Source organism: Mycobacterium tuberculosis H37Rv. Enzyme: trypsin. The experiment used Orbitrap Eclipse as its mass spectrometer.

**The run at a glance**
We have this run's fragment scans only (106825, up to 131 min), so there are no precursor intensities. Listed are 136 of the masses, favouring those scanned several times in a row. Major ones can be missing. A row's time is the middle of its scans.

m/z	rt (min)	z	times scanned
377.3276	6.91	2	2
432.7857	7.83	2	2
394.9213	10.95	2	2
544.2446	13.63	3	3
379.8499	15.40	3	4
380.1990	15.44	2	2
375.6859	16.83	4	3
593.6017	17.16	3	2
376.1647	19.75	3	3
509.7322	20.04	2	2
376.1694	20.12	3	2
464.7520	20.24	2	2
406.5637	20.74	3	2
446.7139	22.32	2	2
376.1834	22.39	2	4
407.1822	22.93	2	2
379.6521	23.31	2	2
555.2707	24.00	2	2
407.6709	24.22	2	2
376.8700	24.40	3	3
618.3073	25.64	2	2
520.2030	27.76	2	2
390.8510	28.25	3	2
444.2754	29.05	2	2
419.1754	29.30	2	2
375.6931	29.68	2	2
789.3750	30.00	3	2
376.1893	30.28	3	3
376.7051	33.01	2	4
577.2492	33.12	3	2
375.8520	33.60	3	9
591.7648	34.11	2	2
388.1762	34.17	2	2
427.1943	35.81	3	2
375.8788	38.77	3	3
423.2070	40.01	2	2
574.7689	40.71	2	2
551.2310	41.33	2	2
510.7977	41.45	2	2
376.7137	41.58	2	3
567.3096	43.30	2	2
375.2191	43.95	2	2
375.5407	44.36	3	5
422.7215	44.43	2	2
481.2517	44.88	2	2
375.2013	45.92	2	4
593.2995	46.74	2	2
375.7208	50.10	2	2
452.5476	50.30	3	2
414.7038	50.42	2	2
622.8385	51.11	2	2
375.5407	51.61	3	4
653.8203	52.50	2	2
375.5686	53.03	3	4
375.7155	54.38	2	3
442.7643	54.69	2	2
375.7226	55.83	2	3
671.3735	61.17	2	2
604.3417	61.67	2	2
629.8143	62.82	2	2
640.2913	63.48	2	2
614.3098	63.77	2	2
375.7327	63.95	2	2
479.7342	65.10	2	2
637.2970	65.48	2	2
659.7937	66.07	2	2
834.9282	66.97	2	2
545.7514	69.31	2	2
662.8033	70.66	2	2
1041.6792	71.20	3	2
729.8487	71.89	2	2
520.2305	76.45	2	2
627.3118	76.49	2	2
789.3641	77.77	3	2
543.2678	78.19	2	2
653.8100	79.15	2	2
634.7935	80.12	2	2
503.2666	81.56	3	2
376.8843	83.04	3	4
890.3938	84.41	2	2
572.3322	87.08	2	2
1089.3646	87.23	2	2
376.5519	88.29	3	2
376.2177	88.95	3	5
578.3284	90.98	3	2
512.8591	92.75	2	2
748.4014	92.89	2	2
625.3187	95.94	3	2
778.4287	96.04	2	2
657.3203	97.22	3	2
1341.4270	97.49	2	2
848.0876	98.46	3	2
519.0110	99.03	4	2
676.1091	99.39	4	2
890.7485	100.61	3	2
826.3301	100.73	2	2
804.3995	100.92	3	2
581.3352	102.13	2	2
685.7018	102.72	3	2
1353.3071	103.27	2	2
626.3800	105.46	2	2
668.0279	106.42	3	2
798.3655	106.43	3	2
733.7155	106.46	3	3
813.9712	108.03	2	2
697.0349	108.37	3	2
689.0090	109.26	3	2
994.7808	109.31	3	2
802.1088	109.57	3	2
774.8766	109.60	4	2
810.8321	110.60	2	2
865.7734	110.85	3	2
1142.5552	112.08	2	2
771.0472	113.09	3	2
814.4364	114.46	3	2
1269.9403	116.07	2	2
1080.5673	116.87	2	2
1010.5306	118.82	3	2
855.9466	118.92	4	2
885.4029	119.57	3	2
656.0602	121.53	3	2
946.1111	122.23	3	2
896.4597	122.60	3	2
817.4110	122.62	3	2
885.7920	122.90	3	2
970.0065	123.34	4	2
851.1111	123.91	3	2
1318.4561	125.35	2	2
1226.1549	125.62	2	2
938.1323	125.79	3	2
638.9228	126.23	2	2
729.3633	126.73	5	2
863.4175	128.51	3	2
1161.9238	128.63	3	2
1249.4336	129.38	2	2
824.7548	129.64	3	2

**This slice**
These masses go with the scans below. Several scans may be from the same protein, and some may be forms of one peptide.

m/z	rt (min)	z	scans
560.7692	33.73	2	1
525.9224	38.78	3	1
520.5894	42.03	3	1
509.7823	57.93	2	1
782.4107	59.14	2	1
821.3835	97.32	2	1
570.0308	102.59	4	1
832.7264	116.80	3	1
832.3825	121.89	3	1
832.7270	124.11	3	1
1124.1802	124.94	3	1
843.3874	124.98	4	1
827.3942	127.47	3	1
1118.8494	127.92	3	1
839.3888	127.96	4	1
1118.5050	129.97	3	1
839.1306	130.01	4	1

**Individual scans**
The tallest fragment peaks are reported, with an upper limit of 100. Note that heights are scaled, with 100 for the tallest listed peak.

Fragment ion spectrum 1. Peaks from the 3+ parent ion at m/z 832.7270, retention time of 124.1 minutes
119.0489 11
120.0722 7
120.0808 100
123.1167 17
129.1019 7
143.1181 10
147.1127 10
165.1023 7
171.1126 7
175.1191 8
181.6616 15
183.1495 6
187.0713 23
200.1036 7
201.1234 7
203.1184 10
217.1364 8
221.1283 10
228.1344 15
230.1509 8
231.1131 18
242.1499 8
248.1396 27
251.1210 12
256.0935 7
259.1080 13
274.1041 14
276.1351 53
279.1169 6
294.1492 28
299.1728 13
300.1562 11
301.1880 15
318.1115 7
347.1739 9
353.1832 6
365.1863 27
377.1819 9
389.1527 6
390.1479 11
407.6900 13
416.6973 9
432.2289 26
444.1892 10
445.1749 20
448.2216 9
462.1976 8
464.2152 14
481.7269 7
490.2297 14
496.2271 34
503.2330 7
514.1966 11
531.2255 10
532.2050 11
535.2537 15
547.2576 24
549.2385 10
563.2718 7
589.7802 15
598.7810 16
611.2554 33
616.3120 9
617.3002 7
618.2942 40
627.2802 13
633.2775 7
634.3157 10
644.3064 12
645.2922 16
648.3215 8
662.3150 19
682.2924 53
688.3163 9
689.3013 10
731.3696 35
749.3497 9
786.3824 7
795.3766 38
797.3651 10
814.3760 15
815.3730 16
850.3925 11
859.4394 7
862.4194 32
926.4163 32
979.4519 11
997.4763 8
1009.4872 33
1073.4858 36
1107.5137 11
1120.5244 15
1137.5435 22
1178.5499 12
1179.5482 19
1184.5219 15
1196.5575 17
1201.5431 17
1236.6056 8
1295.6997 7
Proposed sequence: QFGESISTFQAVQFMLADMAM(ox)K
Match probability: 99%
Not ruled out: -
Peak labels: 120.08 -> imm(F), 129.10 -> y1-H2O, 143.12 -> int. AV-CO, 147.11 -> y1, 171.11 -> int. AV, 187.07 -> int. GE, 200.10 -> int. QA, 201.12 -> int. SI, 228.13 -> int. VQ, 230.15 -> y2-CH4SO, 248.14 -> a2, 251.12 -> int. FM-CO, 256.09 -> int. GES-H2O, 259.11 -> b2-NH3, 274.10 -> int. GES, 276.14 -> b2, 279.12 -> int. FM, 294.15 -> y2, 299.17 -> int. QAV, 300.16 -> int. LAD, 301.19 -> y3-CH4SO, 318.11 -> int. ADM, 347.17 -> y3-H2O, 365.19 -> y3, 377.18 -> int. TFQ, 389.15 -> int. ADMA, 432.23 -> y4-CH4SO, 444.19 -> b4-H2O, 445.17 -> b4-NH3, 448.22 -> int. TFQA, 462.20 -> b4, 464.22 -> int. STFQ, 496.23 -> y4, 531.23 -> b5-H2O, 532.21 -> b5-NH3, 547.26 -> y5-CH4SO, 611.26 -> y5, 618.29 -> y6-CH4SO, 644.31 -> b6-H2O, 645.29 -> b6-NH3, 662.32 -> b6, 682.29 -> y6, 749.35 -> b7, 795.38 -> y7, 815.37 -> y14-NH3²⁺, 850.39 -> b8, 862.42 -> y8-CH4SO, 926.42 -> y8, 979.45 -> b9-H2O, 1009.49 -> y18-NH3²⁺, 1073.49 -> y9, 1107.51 -> b10-H2O, 1137.54 -> y10-CH4SO, 1178.55 -> b11-H2O, 1184.52 -> y10-NH3, 1196.56 -> b11, 1201.54 -> y10

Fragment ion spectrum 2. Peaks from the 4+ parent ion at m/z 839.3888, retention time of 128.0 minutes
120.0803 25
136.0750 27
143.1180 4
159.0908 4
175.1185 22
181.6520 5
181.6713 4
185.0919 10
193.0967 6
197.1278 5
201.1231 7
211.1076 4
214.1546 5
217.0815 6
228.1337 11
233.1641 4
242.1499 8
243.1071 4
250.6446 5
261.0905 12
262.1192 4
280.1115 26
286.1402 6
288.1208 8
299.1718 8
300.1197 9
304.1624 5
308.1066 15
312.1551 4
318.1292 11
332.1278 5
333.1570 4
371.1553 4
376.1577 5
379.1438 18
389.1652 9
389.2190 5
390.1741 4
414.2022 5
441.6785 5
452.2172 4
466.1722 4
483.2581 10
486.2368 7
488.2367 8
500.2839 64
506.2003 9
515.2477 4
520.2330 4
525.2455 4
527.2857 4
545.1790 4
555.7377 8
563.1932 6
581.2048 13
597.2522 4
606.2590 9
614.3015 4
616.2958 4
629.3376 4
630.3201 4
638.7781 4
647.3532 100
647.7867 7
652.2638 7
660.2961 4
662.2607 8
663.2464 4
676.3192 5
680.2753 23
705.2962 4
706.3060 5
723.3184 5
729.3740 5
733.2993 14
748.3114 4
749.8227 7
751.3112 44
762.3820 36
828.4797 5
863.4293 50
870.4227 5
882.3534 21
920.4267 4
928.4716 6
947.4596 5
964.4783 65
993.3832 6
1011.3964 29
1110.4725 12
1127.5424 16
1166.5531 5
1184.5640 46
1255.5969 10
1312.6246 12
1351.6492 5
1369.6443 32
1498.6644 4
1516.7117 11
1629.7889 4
Proposed sequence: C(cam)FASDVAMEVTTDAVQLFGGAGYTTDFPVER
Match probability: 99%
Not ruled out: -
Peak labels: 120.08 -> imm(F), 136.08 -> imm(Y), 175.12 -> y1, 197.13 -> int. PV, 201.12 -> int. VT, 214.15 -> int. QL-CO, 217.08 -> int. TD, 228.13 -> int. VQ, 242.15 -> int. QL, 250.64 -> y4²⁺, 261.09 -> int. ME, 262.12 -> int. FGG, 280.11 -> a2, 286.14 -> int. DVA, 288.12 -> int. TDA, 299.17 -> int. AVQ, 300.12 -> int. TTD-H2O, 304.16 -> y2, 308.11 -> b2, 318.13 -> int. TTD, 332.13 -> int. AME, 333.16 -> int. FGGA, 379.14 -> b3, 389.17 -> int. TTDA, 389.22 -> int. QLF, 414.20 -> int. DAVQ, 466.17 -> b4, 483.26 -> y4-NH3, 500.28 -> y4, 563.19 -> b5-H2O, 581.20 -> b5, 629.34 -> y5-H2O, 647.35 -> y5, 662.26 -> b6-H2O, 676.32 -> y13-H2O²⁺, 680.28 -> b6, 723.32 -> a7, 733.30 -> b7-H2O, 751.31 -> b7, 762.38 -> y6, 863.43 -> y7, 870.42 -> y16-H2O²⁺, 882.35 -> b8, 947.46 -> y8-NH3, 964.48 -> y8, 993.38 -> b9-H2O, 1011.40 -> b9, 1110.47 -> b10, 1127.54 -> y9, 1166.55 -> y10-H2O, 1184.56 -> y10, 1255.60 -> y11, 1312.62 -> y12, 1369.64 -> y13, 1516.71 -> y14, 1629.79 -> y15

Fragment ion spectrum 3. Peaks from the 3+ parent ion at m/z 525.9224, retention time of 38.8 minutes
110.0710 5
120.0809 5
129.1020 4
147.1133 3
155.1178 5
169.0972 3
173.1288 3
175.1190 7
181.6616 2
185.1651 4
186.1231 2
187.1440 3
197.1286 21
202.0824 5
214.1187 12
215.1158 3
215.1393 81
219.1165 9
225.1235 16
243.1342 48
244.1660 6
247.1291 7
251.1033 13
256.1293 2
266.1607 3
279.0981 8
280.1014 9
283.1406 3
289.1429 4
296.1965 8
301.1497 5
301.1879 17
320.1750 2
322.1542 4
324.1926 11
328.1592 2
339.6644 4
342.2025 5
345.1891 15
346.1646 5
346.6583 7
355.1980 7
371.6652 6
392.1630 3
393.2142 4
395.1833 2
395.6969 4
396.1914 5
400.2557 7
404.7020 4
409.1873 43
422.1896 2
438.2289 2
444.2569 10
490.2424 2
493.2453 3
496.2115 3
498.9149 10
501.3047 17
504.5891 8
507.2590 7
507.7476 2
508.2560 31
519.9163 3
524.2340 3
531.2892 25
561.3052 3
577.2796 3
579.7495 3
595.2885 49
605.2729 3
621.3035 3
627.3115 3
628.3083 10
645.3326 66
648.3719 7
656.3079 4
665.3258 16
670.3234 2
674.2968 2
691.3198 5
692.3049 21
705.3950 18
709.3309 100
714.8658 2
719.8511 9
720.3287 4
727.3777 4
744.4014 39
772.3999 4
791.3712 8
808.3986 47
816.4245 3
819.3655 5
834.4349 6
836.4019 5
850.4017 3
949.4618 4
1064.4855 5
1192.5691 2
Proposed sequence: M(ox)VHKDDEGFTVGPK
Match probability: 90%
Not ruled out: -
Peak labels: 110.07 -> imm(H), 120.08 -> imm(F), 129.10 -> y1-H2O, 147.11 -> y1, 219.12 -> a2, 244.17 -> y2, 301.19 -> y3, 320.18 -> b3-CH4SO, 371.67 -> b6²⁺, 400.26 -> y4, 501.30 -> y5, 504.59 -> precursor-CH4SO³⁺, 519.92 -> precursor-H2O³⁺, 524.23 -> y10-NH3²⁺, 579.75 -> b10-H2O²⁺, 648.37 -> y6, 665.33 -> y12²⁺, 705.40 -> y7, 714.87 -> y13²⁺, 816.42 -> y8-H2O, 834.43 -> y8, 949.46 -> y9, 1064.49 -> y10

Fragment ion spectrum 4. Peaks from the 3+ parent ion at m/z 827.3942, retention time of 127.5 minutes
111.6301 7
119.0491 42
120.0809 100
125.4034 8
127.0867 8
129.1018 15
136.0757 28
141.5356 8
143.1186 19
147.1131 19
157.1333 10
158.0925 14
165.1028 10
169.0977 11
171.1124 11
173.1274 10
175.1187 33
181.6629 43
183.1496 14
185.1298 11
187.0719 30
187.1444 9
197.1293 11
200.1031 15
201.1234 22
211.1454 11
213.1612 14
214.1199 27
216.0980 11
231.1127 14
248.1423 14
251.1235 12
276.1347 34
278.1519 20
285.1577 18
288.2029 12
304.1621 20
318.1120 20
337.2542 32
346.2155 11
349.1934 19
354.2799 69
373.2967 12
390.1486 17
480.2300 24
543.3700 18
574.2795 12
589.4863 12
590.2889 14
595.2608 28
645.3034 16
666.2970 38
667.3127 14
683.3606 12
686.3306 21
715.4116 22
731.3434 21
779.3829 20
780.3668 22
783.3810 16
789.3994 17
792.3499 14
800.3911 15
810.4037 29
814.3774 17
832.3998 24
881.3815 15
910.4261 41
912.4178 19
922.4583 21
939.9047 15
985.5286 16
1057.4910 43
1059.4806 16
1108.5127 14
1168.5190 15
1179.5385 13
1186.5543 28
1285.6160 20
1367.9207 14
Against scan 1, this peptide measures about 16.00 Da lighter. Shared peaks include scan 1's b2 and y1. Moved by the same mass: that scan's y2 to 278.15, y3 to 349.19, y4 to 480.23, y5 to 595.26, y6 to 666.30.
Proposed sequence: QFGESISTFQAVQFMLADMAMK
Match probability: 90%
Not ruled out: -
Peak labels: 120.08 -> imm(F), 129.10 -> y1-H2O, 147.11 -> y1, 248.14 -> a2, 276.13 -> b2, 278.15 -> y2, 318.11 -> int. ADM, 349.19 -> y3, 480.23 -> y4, 595.26 -> y5, 666.30 -> y6, 731.34 -> b7-H2O, 779.38 -> y7, 910.43 -> y8, 1057.49 -> y9, 1108.51 -> b10-NH3, 1168.52 -> y10-NH3, 1179.54 -> b11-NH3

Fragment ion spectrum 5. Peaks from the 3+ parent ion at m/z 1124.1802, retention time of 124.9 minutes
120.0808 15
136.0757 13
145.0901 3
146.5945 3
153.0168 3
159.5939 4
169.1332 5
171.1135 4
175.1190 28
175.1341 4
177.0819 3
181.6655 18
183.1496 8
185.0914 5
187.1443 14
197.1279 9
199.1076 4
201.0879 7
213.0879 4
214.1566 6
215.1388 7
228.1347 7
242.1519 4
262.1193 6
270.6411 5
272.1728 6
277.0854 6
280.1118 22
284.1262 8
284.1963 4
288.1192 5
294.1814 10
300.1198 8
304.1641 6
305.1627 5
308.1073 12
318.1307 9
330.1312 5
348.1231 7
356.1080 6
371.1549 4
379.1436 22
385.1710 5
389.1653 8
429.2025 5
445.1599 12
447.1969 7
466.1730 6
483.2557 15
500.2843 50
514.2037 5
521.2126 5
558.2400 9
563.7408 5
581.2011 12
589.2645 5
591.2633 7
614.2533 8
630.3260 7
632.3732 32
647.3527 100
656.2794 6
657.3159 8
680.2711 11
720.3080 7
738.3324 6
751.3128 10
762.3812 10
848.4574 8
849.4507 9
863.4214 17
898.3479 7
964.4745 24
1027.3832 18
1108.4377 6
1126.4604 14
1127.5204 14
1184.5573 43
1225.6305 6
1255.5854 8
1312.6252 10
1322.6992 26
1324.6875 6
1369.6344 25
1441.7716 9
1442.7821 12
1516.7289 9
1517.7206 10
Relative to scan 2, the neutral mass is about 15.99 Da heavier. The peaks in common include scan 2's y7, y8, y9, y10, y11, y12, y13 and y14. Shifted by that mass: that scan's b8 to 898.35, b9 to 1027.38, b10 to 1126.46.
Proposed sequence: C(cam)FASDVAM(ox)EVTTDAVQLFGGAGYTTDFPVER
Match probability: 99%
Not ruled out: -
Peak labels: 120.08 -> imm(F), 136.08 -> imm(Y), 169.13 -> int. PV-CO, 171.11 -> int. VA, 175.12 -> y1, 197.13 -> int. PV, 214.16 -> int. QL-CO, 228.13 -> int. VQ, 242.15 -> int. QL, 262.12 -> int. FGG, 277.09 -> int. M(ox)E, 280.11 -> a2, 288.12 -> int. TDA, 300.12 -> int. TTD-H2O, 304.16 -> y2, 308.11 -> b2, 318.13 -> int. TTD, 348.12 -> int. AM(ox)E, 379.14 -> b3, 389.17 -> int. TTDA, 466.17 -> b4, 483.26 -> y4-NH3, 500.28 -> y4, 581.20 -> b5, 630.33 -> y5-NH3, 647.35 -> y5, 680.27 -> b6, 751.31 -> b7, 762.38 -> y6, 863.42 -> y7, 898.35 -> b8, 964.47 -> y8, 1027.38 -> b9, 1108.44 -> b10-H2O, 1126.46 -> b10, 1127.52 -> y9, 1184.56 -> y10, 1255.59 -> y11, 1312.63 -> y12, 1369.63 -> y13, 1516.73 -> y14, 1517.72 -> y14 isotope
Looks chimeric with: AEEDLVVDYAGEPLTIAFNPTYLTDGLSSLR, 3+, precursor 1123.90. Ions: 201.09 -> b2, 330.13 -> b3, 445.16 -> b4, 558.24 -> b5, 632.37 -> y6, 1322.70 -> y12

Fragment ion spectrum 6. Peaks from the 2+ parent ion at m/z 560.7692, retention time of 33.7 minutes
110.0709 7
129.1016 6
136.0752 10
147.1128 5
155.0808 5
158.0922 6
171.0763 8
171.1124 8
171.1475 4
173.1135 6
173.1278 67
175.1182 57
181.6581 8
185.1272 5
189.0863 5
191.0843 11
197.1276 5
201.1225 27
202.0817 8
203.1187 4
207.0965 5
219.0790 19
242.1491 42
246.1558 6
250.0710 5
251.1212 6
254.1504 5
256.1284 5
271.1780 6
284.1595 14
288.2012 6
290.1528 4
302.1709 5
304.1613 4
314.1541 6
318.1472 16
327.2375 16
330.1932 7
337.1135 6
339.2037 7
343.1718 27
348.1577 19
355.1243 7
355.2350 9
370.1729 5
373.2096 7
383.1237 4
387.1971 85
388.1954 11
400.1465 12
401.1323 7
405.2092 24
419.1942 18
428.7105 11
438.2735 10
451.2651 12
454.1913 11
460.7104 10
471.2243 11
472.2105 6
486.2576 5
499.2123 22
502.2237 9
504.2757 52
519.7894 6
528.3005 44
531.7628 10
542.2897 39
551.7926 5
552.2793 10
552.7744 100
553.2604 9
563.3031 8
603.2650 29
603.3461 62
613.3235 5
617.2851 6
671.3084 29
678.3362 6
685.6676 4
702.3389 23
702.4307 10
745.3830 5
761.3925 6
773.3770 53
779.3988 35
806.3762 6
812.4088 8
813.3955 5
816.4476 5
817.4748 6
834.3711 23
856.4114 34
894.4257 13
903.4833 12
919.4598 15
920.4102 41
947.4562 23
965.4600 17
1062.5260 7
Proposed sequence: TVM(ox)AVTDPDR
Match probability: 99%
Not ruled out: -
Peak labels: 158.09 -> y1-NH3, 173.13 -> a2, 175.12 -> y1, 201.12 -> b2, 284.16 -> b3-CH4SO, 318.15 -> int. VM(ox)A, 348.16 -> b3, 370.17 -> y3-NH3, 387.20 -> y3, 419.19 -> b4, 428.71 -> y8-CH4SO²⁺, 460.71 -> y8²⁺, 502.22 -> y4, 603.27 -> y5, 702.34 -> y6, 773.38 -> y7, 856.41 -> y8-CH4SO, 920.41 -> y8

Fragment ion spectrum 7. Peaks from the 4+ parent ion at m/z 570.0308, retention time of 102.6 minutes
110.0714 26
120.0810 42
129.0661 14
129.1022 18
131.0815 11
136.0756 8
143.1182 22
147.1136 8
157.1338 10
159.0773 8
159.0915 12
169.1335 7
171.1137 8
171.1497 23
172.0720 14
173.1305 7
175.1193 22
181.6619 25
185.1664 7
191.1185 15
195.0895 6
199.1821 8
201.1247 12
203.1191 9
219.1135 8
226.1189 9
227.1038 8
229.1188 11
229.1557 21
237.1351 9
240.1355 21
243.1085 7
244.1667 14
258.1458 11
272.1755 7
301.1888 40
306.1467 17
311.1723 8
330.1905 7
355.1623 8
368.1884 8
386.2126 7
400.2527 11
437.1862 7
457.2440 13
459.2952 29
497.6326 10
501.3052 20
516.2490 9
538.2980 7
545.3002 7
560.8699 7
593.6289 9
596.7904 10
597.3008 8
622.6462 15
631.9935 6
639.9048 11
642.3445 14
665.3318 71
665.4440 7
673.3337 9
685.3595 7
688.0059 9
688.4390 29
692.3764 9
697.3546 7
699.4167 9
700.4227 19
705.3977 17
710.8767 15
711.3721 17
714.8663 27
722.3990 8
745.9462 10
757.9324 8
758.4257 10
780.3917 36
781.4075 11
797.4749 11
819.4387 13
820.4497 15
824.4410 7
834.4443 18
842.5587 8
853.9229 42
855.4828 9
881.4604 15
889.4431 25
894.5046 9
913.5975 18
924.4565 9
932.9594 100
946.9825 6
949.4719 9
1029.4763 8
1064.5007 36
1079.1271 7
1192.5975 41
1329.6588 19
Compared with scan 3, the neutral mass is about 701.35 Da heavier. Shared peaks include that scan's y4, y5, y7, y8, y9, y10, y12²⁺ and y13²⁺.
Proposed sequence: GANGISAFMVHKDDEGFTVGPK
Match probability: 99%
Not ruled out: -
Peak labels: 110.07 -> imm(H), 120.08 -> imm(F), 129.07 -> b2, 129.10 -> y1-H2O, 131.08 -> int. SA-CO, 143.12 -> int. GI-CO, 147.11 -> y1, 159.08 -> int. SA, 171.11 -> int. GI, 172.07 -> int. NG, 173.13 -> int. IS-CO, 191.12 -> int. AF-CO, 201.12 -> int. IS, 219.11 -> int. AF, 237.14 -> int. VH, 240.14 -> int. GIS-H2O, 243.11 -> b3, 244.17 -> y2, 258.15 -> int. GIS, 301.19 -> y3, 306.15 -> int. SAF, 400.25 -> y4, 437.19 -> int. SAFM, 501.31 -> y5, 665.33 -> y12²⁺, 705.40 -> y7, 714.87 -> y13²⁺, 780.39 -> y14²⁺, 834.44 -> y8, 853.92 -> y15²⁺, 889.44 -> y16²⁺, 924.46 -> y17-NH3²⁺, 932.96 -> y17²⁺, 949.47 -> y9, 1064.50 -> y10, 1192.60 -> y11, 1329.66 -> y12

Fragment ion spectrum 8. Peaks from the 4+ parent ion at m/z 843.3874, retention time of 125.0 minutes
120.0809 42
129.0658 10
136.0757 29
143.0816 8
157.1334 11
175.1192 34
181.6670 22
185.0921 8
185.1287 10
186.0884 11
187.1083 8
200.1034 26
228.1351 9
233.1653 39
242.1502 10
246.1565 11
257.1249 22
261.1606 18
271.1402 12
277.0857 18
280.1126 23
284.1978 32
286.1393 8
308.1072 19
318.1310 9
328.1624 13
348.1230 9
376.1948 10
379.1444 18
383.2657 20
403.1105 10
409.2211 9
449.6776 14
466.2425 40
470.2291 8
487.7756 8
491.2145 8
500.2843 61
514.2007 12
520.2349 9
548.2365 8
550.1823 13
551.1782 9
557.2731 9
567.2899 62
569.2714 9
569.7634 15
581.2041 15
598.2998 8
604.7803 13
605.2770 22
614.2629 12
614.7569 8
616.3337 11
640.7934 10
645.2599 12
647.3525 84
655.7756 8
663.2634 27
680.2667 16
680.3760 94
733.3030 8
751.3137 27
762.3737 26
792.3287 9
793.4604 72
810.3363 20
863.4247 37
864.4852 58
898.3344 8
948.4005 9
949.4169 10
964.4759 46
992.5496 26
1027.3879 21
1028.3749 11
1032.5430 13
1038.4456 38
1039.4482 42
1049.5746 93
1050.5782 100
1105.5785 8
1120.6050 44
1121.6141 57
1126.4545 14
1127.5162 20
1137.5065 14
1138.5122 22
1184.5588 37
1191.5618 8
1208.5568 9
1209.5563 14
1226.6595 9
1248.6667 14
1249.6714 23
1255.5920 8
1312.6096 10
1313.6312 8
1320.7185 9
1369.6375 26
The same neutral mass as scan 5, at another charge and at about the same time. The peaks in common include scan 5's y5, y6, y7, y8, y10, y11, y12 and y13.
Proposed sequence: C(cam)FASDVAM(ox)EVTTDAVQLFGGAGYTTDFPVER
Match probability: 99%
Not ruled out: -
Peak labels: 120.08 -> imm(F), 136.08 -> imm(Y), 175.12 -> y1, 186.09 -> int. GGA, 280.11 -> a2, 286.14 -> int. DVA, 308.11 -> b2, 318.13 -> int. TTD, 348.12 -> int. AM(ox)E, 379.14 -> b3, 500.28 -> y4, 581.20 -> b5, 647.35 -> y5, 680.27 -> b6, 733.30 -> b7-H2O, 751.31 -> b7, 762.37 -> y6, 863.42 -> y7, 898.33 -> b8, 964.48 -> y8, 1027.39 -> b9, 1126.45 -> b10, 1184.56 -> y10, 1255.59 -> y11, 1312.61 -> y12, 1369.64 -> y13
Looks chimeric with: IFDDGDFLDVAAQAGQAIITGYAR, 3+, precursor 843.09. Ions: 246.16 -> y2, 261.16 -> b2, 409.22 -> y3, 466.24 -> y4, 491.21 -> b4, 548.24 -> b5, 567.29 -> y5, 663.26 -> b6, 680.38 -> y6, 793.46 -> y7, 810.34 -> b7, 992.55 -> y9, 1038.45 -> b9, 1049.57 -> y10, 1120.61 -> y11, 1137.51 -> b10, 1248.67 -> y12

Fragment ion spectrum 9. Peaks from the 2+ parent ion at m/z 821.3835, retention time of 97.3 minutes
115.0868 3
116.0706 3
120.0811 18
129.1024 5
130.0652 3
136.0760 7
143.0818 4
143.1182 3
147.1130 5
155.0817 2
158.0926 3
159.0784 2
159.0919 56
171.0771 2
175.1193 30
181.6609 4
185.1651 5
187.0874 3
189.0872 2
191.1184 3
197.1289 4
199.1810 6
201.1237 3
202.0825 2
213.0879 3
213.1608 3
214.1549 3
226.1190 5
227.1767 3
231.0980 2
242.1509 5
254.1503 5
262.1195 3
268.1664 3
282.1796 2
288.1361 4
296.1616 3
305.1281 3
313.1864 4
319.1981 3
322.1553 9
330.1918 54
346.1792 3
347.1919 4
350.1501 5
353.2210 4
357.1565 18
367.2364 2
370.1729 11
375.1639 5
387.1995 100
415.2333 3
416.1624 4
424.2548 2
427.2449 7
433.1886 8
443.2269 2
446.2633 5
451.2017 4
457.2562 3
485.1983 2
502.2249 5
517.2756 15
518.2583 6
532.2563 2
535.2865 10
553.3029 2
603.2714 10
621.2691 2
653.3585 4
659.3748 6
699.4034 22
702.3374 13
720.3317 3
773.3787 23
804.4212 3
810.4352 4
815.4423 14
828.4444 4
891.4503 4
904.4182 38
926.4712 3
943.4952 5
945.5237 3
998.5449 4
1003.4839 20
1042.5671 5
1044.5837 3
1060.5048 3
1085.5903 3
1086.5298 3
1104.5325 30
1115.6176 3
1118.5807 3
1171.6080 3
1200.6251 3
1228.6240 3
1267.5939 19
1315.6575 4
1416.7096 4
Compared with scan 6, this peptide measures about 521.23 Da heavier. The peaks in common include that scan's y1, y3, y4, y5, y6 and y7.
Proposed sequence: STWYTVMAVTDPDR
Match probability: 99%
Not ruled out: -
Peak labels: 136.08 -> imm(Y), 158.09 -> y1-NH3, 159.09 -> imm(W), 171.08 -> b2-H2O, 175.12 -> y1, 189.09 -> b2, 201.12 -> int. TV, 213.09 -> int. DP, 288.14 -> int. TW, 322.16 -> int. WY-CO, 350.15 -> int. WY, 357.16 -> b3-H2O, 370.17 -> y3-NH3, 375.16 -> b3, 387.20 -> y3, 485.20 -> y4-NH3, 502.22 -> y4, 603.27 -> y5, 621.27 -> b5-H2O, 702.34 -> y6, 720.33 -> b6-H2O, 773.38 -> y7, 904.42 -> y8, 1003.48 -> y9, 1086.53 -> y10-H2O, 1104.53 -> y10, 1267.59 -> y11
Looks chimeric with: ILTSGEVQPAIDMLR, 2+, precursor 821.95. Ions: 227.18 -> b2, 815.44 -> y7, 828.44 -> b8, 943.50 -> y8, 1042.57 -> y9, 1171.61 -> y10, 1315.66 -> y12, 1416.71 -> y13

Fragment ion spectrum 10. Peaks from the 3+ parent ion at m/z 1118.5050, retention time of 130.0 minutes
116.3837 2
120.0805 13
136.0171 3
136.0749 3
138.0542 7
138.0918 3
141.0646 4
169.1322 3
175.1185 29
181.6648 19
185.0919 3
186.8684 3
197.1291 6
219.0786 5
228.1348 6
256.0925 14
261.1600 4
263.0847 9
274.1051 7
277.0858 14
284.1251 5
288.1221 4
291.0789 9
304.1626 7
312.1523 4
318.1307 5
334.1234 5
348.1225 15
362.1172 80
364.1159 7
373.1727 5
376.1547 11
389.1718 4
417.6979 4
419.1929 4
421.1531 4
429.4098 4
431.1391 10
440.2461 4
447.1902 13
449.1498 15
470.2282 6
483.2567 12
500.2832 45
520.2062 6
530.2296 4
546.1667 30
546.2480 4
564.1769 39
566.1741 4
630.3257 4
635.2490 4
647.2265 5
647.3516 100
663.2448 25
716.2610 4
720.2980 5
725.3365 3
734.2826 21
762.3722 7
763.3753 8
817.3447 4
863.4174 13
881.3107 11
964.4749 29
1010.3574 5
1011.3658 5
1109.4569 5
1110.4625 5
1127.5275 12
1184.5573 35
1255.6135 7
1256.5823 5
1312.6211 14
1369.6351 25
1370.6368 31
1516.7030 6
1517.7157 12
Compared with scan 5, this peptide measures about 17.03 Da lighter. The peaks in common include scan 5's y7, y8, y9, y10, y11, y12, y13 and y14. Moved by the same mass: scan 5's b2 to 291.08, b3 to 362.12, b4 to 449.15, b5 to 564.18, b6 to 663.24.
Proposed sequence: C(pyrocam)FASDVAM(ox)EVTTDAVQLFGGAGYTTDFPVER
Match probability: 75%
Not ruled out: another sequence or form - 25%
Peak labels: 120.08 -> imm(F), 136.07 -> imm(Y), 169.13 -> int. PV-CO, 175.12 -> y1, 197.13 -> int. PV, 219.08 -> int. AM(ox), 228.13 -> int. VQ, 256.09 -> int. ASD-H2O, 261.16 -> int. LF, 263.08 -> a2, 274.11 -> int. ASD, 277.09 -> int. M(ox)E, 291.08 -> b2, 304.16 -> y2, 318.13 -> int. TTD, 334.12 -> a3, 348.12 -> int. AM(ox)E, 362.12 -> b3, 373.17 -> y6-NH3²⁺, 376.15 -> int. M(ox)EV, 421.15 -> a4, 431.14 -> b4-H2O, 447.19 -> int. VAM(ox)E, 449.15 -> b4, 483.26 -> y4-NH3, 500.28 -> y4, 546.17 -> b5-H2O, 564.18 -> b5, 630.33 -> y5-NH3, 635.25 -> a6, 647.35 -> y5, 663.24 -> b6, 716.26 -> b7-H2O, 734.28 -> b7, 762.37 -> y6, 863.42 -> y7, 881.31 -> b8, 964.47 -> y8, 1010.36 -> b9, 1011.37 -> b9 isotope, 1127.53 -> y9, 1184.56 -> y10, 1255.61 -> y11, 1312.62 -> y12, 1369.64 -> y13, 1370.64 -> y13 isotope, 1516.70 -> y14

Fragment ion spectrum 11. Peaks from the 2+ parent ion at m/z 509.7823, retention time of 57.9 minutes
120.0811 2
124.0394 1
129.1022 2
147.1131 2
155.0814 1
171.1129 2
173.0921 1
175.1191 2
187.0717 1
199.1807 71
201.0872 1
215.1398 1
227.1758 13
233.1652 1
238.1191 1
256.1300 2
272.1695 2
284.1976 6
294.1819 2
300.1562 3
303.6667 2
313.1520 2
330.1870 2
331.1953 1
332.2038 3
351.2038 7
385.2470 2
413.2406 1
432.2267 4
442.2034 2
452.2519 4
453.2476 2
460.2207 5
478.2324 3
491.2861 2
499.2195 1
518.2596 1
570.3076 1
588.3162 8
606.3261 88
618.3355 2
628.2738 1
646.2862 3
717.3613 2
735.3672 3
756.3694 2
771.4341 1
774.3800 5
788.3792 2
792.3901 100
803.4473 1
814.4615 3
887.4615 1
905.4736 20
Proposed sequence: IIGEPGTGFK
Match probability: 99%
Not ruled out: -
Peak labels: 120.08 -> imm(F), 129.10 -> y1-H2O, 147.11 -> y1, 155.08 -> int. PG, 171.11 -> int. IG, 187.07 -> int. GE, 199.18 -> a2, 227.18 -> b2, 238.12 -> int. PGT-H2O, 256.13 -> int. PGT, 284.20 -> b3, 294.18 -> y2, 300.16 -> int. IGE, 303.67 -> y6²⁺, 313.15 -> int. PGTG, 351.20 -> y3, 385.25 -> a4, 413.24 -> b4, 452.25 -> y4, 460.22 -> int. PGTGF, 588.32 -> y6-H2O, 606.33 -> y6, 717.36 -> y7-H2O, 735.37 -> y7, 774.38 -> y8-H2O, 792.39 -> y8, 887.46 -> y9-H2O, 905.47 -> y9

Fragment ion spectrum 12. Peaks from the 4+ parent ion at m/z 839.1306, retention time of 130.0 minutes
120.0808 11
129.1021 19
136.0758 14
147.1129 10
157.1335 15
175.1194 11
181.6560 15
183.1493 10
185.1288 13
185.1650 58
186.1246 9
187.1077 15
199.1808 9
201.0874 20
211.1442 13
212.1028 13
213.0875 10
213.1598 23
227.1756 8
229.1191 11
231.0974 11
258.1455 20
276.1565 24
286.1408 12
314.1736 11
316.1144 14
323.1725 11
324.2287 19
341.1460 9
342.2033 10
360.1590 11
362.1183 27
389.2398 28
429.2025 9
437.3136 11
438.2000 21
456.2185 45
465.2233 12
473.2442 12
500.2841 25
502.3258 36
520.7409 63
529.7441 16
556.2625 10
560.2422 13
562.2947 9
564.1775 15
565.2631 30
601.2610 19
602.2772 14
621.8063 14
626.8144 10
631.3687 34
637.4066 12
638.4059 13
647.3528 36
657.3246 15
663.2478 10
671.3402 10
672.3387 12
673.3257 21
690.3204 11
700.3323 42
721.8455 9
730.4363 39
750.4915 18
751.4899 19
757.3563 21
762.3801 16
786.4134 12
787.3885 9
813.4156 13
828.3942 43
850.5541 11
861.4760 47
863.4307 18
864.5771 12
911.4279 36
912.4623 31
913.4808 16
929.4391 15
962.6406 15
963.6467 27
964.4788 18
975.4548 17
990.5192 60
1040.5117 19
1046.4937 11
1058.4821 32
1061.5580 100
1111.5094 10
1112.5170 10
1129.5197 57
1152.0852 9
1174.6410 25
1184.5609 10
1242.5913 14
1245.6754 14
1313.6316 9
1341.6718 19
Proposed sequence: C(pyrocam)FASDVAM(ox)EVTTDAVQLFGGAGYTTDFPVER
Match probability: 40%
Not ruled out: another sequence or form - 60%
Peak labels: 120.08 -> imm(F), 136.08 -> imm(Y), 175.12 -> y1, 362.12 -> b3, 500.28 -> y4, 564.18 -> b5, 647.35 -> y5, 663.25 -> b6, 762.38 -> y6, 863.43 -> y7, 964.48 -> y8, 1184.56 -> y10

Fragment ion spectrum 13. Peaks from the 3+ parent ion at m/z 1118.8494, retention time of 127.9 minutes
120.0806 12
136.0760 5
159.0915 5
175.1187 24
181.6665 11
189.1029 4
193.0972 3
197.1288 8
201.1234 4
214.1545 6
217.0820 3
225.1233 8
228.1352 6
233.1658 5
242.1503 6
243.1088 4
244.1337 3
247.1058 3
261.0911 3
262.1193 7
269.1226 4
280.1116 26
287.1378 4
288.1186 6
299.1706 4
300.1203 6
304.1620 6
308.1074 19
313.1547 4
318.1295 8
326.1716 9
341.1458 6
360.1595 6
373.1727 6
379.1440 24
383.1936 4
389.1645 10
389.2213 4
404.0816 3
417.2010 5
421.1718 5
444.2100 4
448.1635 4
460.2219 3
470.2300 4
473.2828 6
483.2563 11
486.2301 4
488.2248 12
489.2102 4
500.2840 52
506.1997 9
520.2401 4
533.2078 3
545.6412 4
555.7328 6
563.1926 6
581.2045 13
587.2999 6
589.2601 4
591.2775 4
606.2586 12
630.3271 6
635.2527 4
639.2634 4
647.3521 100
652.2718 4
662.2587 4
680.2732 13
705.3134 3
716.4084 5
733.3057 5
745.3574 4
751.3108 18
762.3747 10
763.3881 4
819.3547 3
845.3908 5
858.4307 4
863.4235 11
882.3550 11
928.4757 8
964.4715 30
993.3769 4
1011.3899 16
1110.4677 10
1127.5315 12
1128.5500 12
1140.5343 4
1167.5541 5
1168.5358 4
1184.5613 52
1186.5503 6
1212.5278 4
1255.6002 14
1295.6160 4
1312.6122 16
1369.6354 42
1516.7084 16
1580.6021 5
The same neutral mass as scan 2, in a different charge state and at about the same time. Recurring here: scan 2's y7, y8, y9, y10, y11, y12, y13 and y14.
Proposed sequence: C(cam)FASDVAMEVTTDAVQLFGGAGYTTDFPVER
Match probability: 99%
Not ruled out: -
Peak labels: 120.08 -> imm(F), 136.08 -> imm(Y), 175.12 -> y1, 197.13 -> int. PV, 201.12 -> int. VT, 214.15 -> int. QL-CO, 217.08 -> int. TD, 228.14 -> int. VQ, 242.15 -> int. QL, 243.11 -> int. GGAG, 261.09 -> int. ME, 262.12 -> int. FGG, 280.11 -> a2, 287.14 -> y2-NH3, 288.12 -> int. TDA, 299.17 -> int. AVQ, 300.12 -> int. TTD-H2O, 304.16 -> y2, 308.11 -> b2, 318.13 -> int. TTD, 326.17 -> int. PVE, 360.16 -> int. MEV, 373.17 -> int. ASDV, 379.14 -> b3, 389.16 -> int. TTDA, 389.22 -> int. QLF, 417.20 -> int. VTTD, 421.17 -> int. FASD, 448.16 -> b4-H2O, 483.26 -> y4-NH3, 500.28 -> y4, 563.19 -> b5-H2O, 581.20 -> b5, 630.33 -> y5-NH3, 647.35 -> y5, 662.26 -> b6-H2O, 680.27 -> b6, 733.31 -> b7-H2O, 745.36 -> y6-NH3, 751.31 -> b7, 762.37 -> y6, 863.42 -> y7, 882.36 -> b8, 964.47 -> y8, 993.38 -> b9-H2O, 1011.39 -> b9, 1110.47 -> b10, 1127.53 -> y9, 1184.56 -> y10, 1255.60 -> y11, 1312.61 -> y12, 1369.64 -> y13, 1516.71 -> y14

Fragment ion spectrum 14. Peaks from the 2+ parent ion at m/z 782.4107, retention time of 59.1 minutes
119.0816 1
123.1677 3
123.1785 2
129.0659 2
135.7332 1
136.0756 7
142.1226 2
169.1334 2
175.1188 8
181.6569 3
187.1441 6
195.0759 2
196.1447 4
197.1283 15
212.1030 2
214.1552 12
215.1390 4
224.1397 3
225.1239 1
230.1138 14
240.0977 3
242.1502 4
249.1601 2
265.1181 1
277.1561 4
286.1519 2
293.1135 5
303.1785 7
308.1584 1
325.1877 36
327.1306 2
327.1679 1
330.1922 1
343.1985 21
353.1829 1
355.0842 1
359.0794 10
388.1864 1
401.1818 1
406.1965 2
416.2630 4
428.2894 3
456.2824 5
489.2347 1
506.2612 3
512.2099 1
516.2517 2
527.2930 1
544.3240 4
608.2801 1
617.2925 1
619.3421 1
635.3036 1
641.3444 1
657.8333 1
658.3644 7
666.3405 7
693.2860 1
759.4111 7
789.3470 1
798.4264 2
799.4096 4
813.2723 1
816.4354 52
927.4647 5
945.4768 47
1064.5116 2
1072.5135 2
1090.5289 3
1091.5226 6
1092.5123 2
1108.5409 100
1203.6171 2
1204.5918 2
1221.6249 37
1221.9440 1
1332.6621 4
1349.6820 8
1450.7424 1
Proposed sequence: ITQIYEGTNQIQR
Match probability: 99%
Not ruled out: -
Peak labels: 136.08 -> imm(Y), 175.12 -> y1, 187.14 -> a2, 197.13 -> b2-H2O, 212.10 -> int. TQ-H2O, 214.16 -> int. QI-CO, 215.14 -> b2, 230.11 -> int. TQ, 242.15 -> int. QI, 249.16 -> int. IY-CO, 265.12 -> int. YE-CO, 277.16 -> int. IY, 286.15 -> y2-NH3, 293.11 -> int. YE, 303.18 -> y2, 325.19 -> b3-H2O, 343.20 -> b3, 388.19 -> int. IYE-H2O, 401.18 -> int. GTNQ, 406.20 -> int. IYE, 416.26 -> y3, 428.29 -> a4, 456.28 -> b4, 506.26 -> int. TQIY, 527.29 -> y4-NH3, 544.32 -> y4, 619.34 -> b5, 641.34 -> y5-NH3, 658.36 -> y5, 666.34 -> y11-H2O²⁺, 759.41 -> y6, 798.43 -> y7-H2O, 799.41 -> y7-NH3, 816.44 -> y7, 927.46 -> y8-H2O, 945.48 -> y8, 1090.53 -> y9-H2O, 1091.52 -> y9-NH3, 1108.54 -> y9, 1203.62 -> y10-H2O, 1204.59 -> y10-NH3, 1221.62 -> y10, 1332.66 -> y11-NH3, 1349.68 -> y11, 1450.74 -> y12

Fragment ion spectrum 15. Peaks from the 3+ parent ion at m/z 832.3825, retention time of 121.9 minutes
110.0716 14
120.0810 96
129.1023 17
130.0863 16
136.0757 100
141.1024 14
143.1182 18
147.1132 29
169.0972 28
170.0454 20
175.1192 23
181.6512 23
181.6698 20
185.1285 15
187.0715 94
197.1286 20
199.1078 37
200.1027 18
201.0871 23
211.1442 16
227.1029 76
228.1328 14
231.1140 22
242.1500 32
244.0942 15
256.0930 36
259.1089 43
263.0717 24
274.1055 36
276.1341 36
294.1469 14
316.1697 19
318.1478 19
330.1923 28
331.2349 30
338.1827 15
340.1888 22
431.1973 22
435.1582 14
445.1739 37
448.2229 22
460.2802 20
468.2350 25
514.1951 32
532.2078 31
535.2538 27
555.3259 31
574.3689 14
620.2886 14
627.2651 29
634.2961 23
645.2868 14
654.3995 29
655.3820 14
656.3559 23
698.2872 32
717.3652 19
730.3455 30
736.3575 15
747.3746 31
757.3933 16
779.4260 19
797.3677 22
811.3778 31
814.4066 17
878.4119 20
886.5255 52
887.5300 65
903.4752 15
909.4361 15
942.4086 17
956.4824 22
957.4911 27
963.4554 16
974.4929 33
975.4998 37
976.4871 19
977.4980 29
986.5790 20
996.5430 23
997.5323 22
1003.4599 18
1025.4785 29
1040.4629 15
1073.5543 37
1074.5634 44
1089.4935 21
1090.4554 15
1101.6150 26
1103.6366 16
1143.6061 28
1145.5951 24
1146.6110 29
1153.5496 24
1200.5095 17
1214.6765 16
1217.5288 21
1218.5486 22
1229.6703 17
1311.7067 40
Proposed sequence: (pyro)-QFGESISTFQAVQFMLADM(ox)AM(ox)K
Match probability: 99%
Not ruled out: -
Peak labels: 120.08 -> imm(F), 129.10 -> y1-H2O, 130.09 -> y1-NH3, 147.11 -> y1, 231.11 -> a2, 259.11 -> b2, 294.15 -> y2, 445.17 -> b4, 448.22 -> y4-CH4SO, 514.20 -> b5-H2O, 532.21 -> b5, 627.27 -> b6-H2O, 645.29 -> b6, 698.29 -> y6, 747.37 -> y7-CH4SO, 811.38 -> y7, 878.41 -> y8-CH4SO, 942.41 -> y8, 1025.48 -> y9-CH4SO, 1089.49 -> y9, 1153.55 -> y10-CH4SO, 1200.51 -> y10-NH3, 1217.53 -> y10

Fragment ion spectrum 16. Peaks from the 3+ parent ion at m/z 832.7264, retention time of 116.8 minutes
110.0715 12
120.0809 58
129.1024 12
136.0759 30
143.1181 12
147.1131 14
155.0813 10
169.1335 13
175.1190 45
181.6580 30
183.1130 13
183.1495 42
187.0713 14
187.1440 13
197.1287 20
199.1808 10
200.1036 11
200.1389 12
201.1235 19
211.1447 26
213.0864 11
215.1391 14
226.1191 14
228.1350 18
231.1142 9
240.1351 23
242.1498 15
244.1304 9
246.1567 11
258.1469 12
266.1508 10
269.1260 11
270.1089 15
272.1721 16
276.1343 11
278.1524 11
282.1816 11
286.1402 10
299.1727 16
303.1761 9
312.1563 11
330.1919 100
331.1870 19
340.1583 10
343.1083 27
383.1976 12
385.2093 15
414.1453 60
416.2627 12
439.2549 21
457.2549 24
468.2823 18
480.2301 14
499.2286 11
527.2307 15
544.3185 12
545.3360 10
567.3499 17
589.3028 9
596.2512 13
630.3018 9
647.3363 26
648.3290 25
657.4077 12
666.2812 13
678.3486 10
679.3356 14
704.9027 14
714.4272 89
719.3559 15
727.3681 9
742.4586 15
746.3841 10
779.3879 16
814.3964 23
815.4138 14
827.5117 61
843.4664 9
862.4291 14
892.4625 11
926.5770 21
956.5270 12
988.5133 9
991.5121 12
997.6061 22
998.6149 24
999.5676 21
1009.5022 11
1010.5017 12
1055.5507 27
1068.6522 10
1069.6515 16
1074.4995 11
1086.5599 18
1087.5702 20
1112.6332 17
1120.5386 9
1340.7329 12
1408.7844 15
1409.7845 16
Compared with scan 4, this peptide measures about 16.00 Da heavier. Recurring here: that scan's b2, y1, y2, y4 and y7.
Proposed sequence: QFGESISTFQAVQFM(ox)LADMAMK
Match probability: 60%
Not ruled out: another sequence or form - 40%
Peak labels: 120.08 -> imm(F), 129.10 -> y1-H2O, 147.11 -> y1, 276.13 -> b2, 278.15 -> y2, 480.23 -> y4, 779.39 -> y7
Looks chimeric with: VSPLAVQMIM(ox)PNGAAAVIGLQLGAR, 3+, precursor 831.80. Ions: 175.12 -> y1, 246.16 -> y2, 303.18 -> y3, 416.26 -> y4, 468.28 -> b5, 544.32 -> y5, 567.35 -> b6, 657.41 -> y6, 714.43 -> y7, 827.51 -> y8, 926.58 -> y9, 1068.65 -> y11

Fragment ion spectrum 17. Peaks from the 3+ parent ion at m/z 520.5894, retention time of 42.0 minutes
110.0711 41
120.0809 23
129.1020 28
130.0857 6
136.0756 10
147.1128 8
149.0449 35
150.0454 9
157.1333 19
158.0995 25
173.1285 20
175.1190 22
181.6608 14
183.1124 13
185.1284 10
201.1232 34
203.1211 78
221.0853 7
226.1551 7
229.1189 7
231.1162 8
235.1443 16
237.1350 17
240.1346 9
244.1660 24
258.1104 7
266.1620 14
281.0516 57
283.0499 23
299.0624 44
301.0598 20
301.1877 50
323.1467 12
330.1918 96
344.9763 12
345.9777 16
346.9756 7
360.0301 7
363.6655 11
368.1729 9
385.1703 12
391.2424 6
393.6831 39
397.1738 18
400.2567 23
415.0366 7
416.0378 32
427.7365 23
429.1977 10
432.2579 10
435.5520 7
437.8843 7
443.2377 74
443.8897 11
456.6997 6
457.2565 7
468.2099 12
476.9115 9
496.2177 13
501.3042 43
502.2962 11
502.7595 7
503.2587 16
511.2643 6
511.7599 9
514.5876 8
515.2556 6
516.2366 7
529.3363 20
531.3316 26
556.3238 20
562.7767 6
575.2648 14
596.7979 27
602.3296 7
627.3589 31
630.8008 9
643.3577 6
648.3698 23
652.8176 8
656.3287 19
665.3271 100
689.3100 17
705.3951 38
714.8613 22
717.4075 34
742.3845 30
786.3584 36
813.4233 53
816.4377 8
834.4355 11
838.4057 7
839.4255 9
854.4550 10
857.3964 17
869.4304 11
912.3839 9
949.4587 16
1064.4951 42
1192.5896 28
Compared with scan 3, this peptide measures about 16.00 Da lighter. Shared peaks include that scan's y5, y6, y7, y8, y9, y10, y12²⁺ and y13²⁺. Moved by the same mass, divided by the ion's charge: that scan's b6²⁺ to 363.67.
Proposed sequence: MVHKDDEGFTVGPK
Match probability: 99%
Not ruled out: -
Peak labels: 110.07 -> imm(H), 120.08 -> imm(F), 129.10 -> y1-H2O, 130.09 -> y1-NH3, 147.11 -> y1, 203.12 -> a2, 226.16 -> y2-H2O, 231.12 -> b2, 244.17 -> y2, 301.19 -> y3, 363.67 -> b6²⁺, 368.17 -> b3, 400.26 -> y4, 443.89 -> y12³⁺, 456.70 -> b8²⁺, 476.91 -> y13³⁺, 496.22 -> int. HKDD, 501.30 -> y5, 514.59 -> precursor-H2O³⁺, 596.80 -> y11²⁺, 648.37 -> y6, 656.33 -> y12-H2O²⁺, 665.33 -> y12²⁺, 705.40 -> y7, 714.86 -> y13²⁺, 816.44 -> y8-H2O, 834.44 -> y8, 912.38 -> b8, 949.46 -> y9, 1064.50 -> y10, 1192.59 -> y11

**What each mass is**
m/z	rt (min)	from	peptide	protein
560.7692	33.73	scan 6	TVM(ox)AVTDPDR	fadE25
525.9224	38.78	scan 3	M(ox)VHKDDEGFTVGPK	fadE25
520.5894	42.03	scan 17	MVHKDDEGFTVGPK	fadE25
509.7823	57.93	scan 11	IIGEPGTGFK	fadE25
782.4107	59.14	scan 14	ITQIYEGTNQIQR	fadE25
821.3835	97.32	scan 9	STWYTVMAVTDPDR	fadE25
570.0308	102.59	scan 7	GANGISAFMVHKDDEGFTVGPK	fadE25
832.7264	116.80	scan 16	QFGESISTFQAVQFM(ox)LADMAMK (uncertain)	fadE25, if the peptide is right
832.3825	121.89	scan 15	(pyro)-QFGESISTFQAVQFMLADM(ox)AM(ox)K	fadE25
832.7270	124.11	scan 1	QFGESISTFQAVQFMLADMAM(ox)K	fadE25
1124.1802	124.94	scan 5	C(cam)FASDVAM(ox)EVTTDAVQLFGGAGYTTDFPVER	fadE25
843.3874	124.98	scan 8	C(cam)FASDVAM(ox)EVTTDAVQLFGGAGYTTDFPVER	fadE25
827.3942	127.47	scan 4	QFGESISTFQAVQFMLADMAMK	fadE25
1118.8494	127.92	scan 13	C(cam)FASDVAMEVTTDAVQLFGGAGYTTDFPVER	fadE25
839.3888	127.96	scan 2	C(cam)FASDVAMEVTTDAVQLFGGAGYTTDFPVER	fadE25
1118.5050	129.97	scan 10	C(pyrocam)FASDVAM(ox)EVTTDAVQLFGGAGYTTDFPVER (uncertain)	fadE25, if the peptide is right
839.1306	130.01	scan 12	C(pyrocam)FASDVAM(ox)EVTTDAVQLFGGAGYTTDFPVER (only a guess)	fadE25, if the peptide is right

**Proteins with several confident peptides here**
- Scans 1, 2, 3, 4, 5, 6, 7, 8, 9, 11, 13, 14, 15 and 17: 8 peptides of Probable acyl-CoA dehydrogenase FadE25 (fadE25, P9WQG1). These scans cover residues 172-207, 233-242, 279-300, 331-361 and 368-380 of its 389 residues. Scans 10, 12 and 16 may belong here too.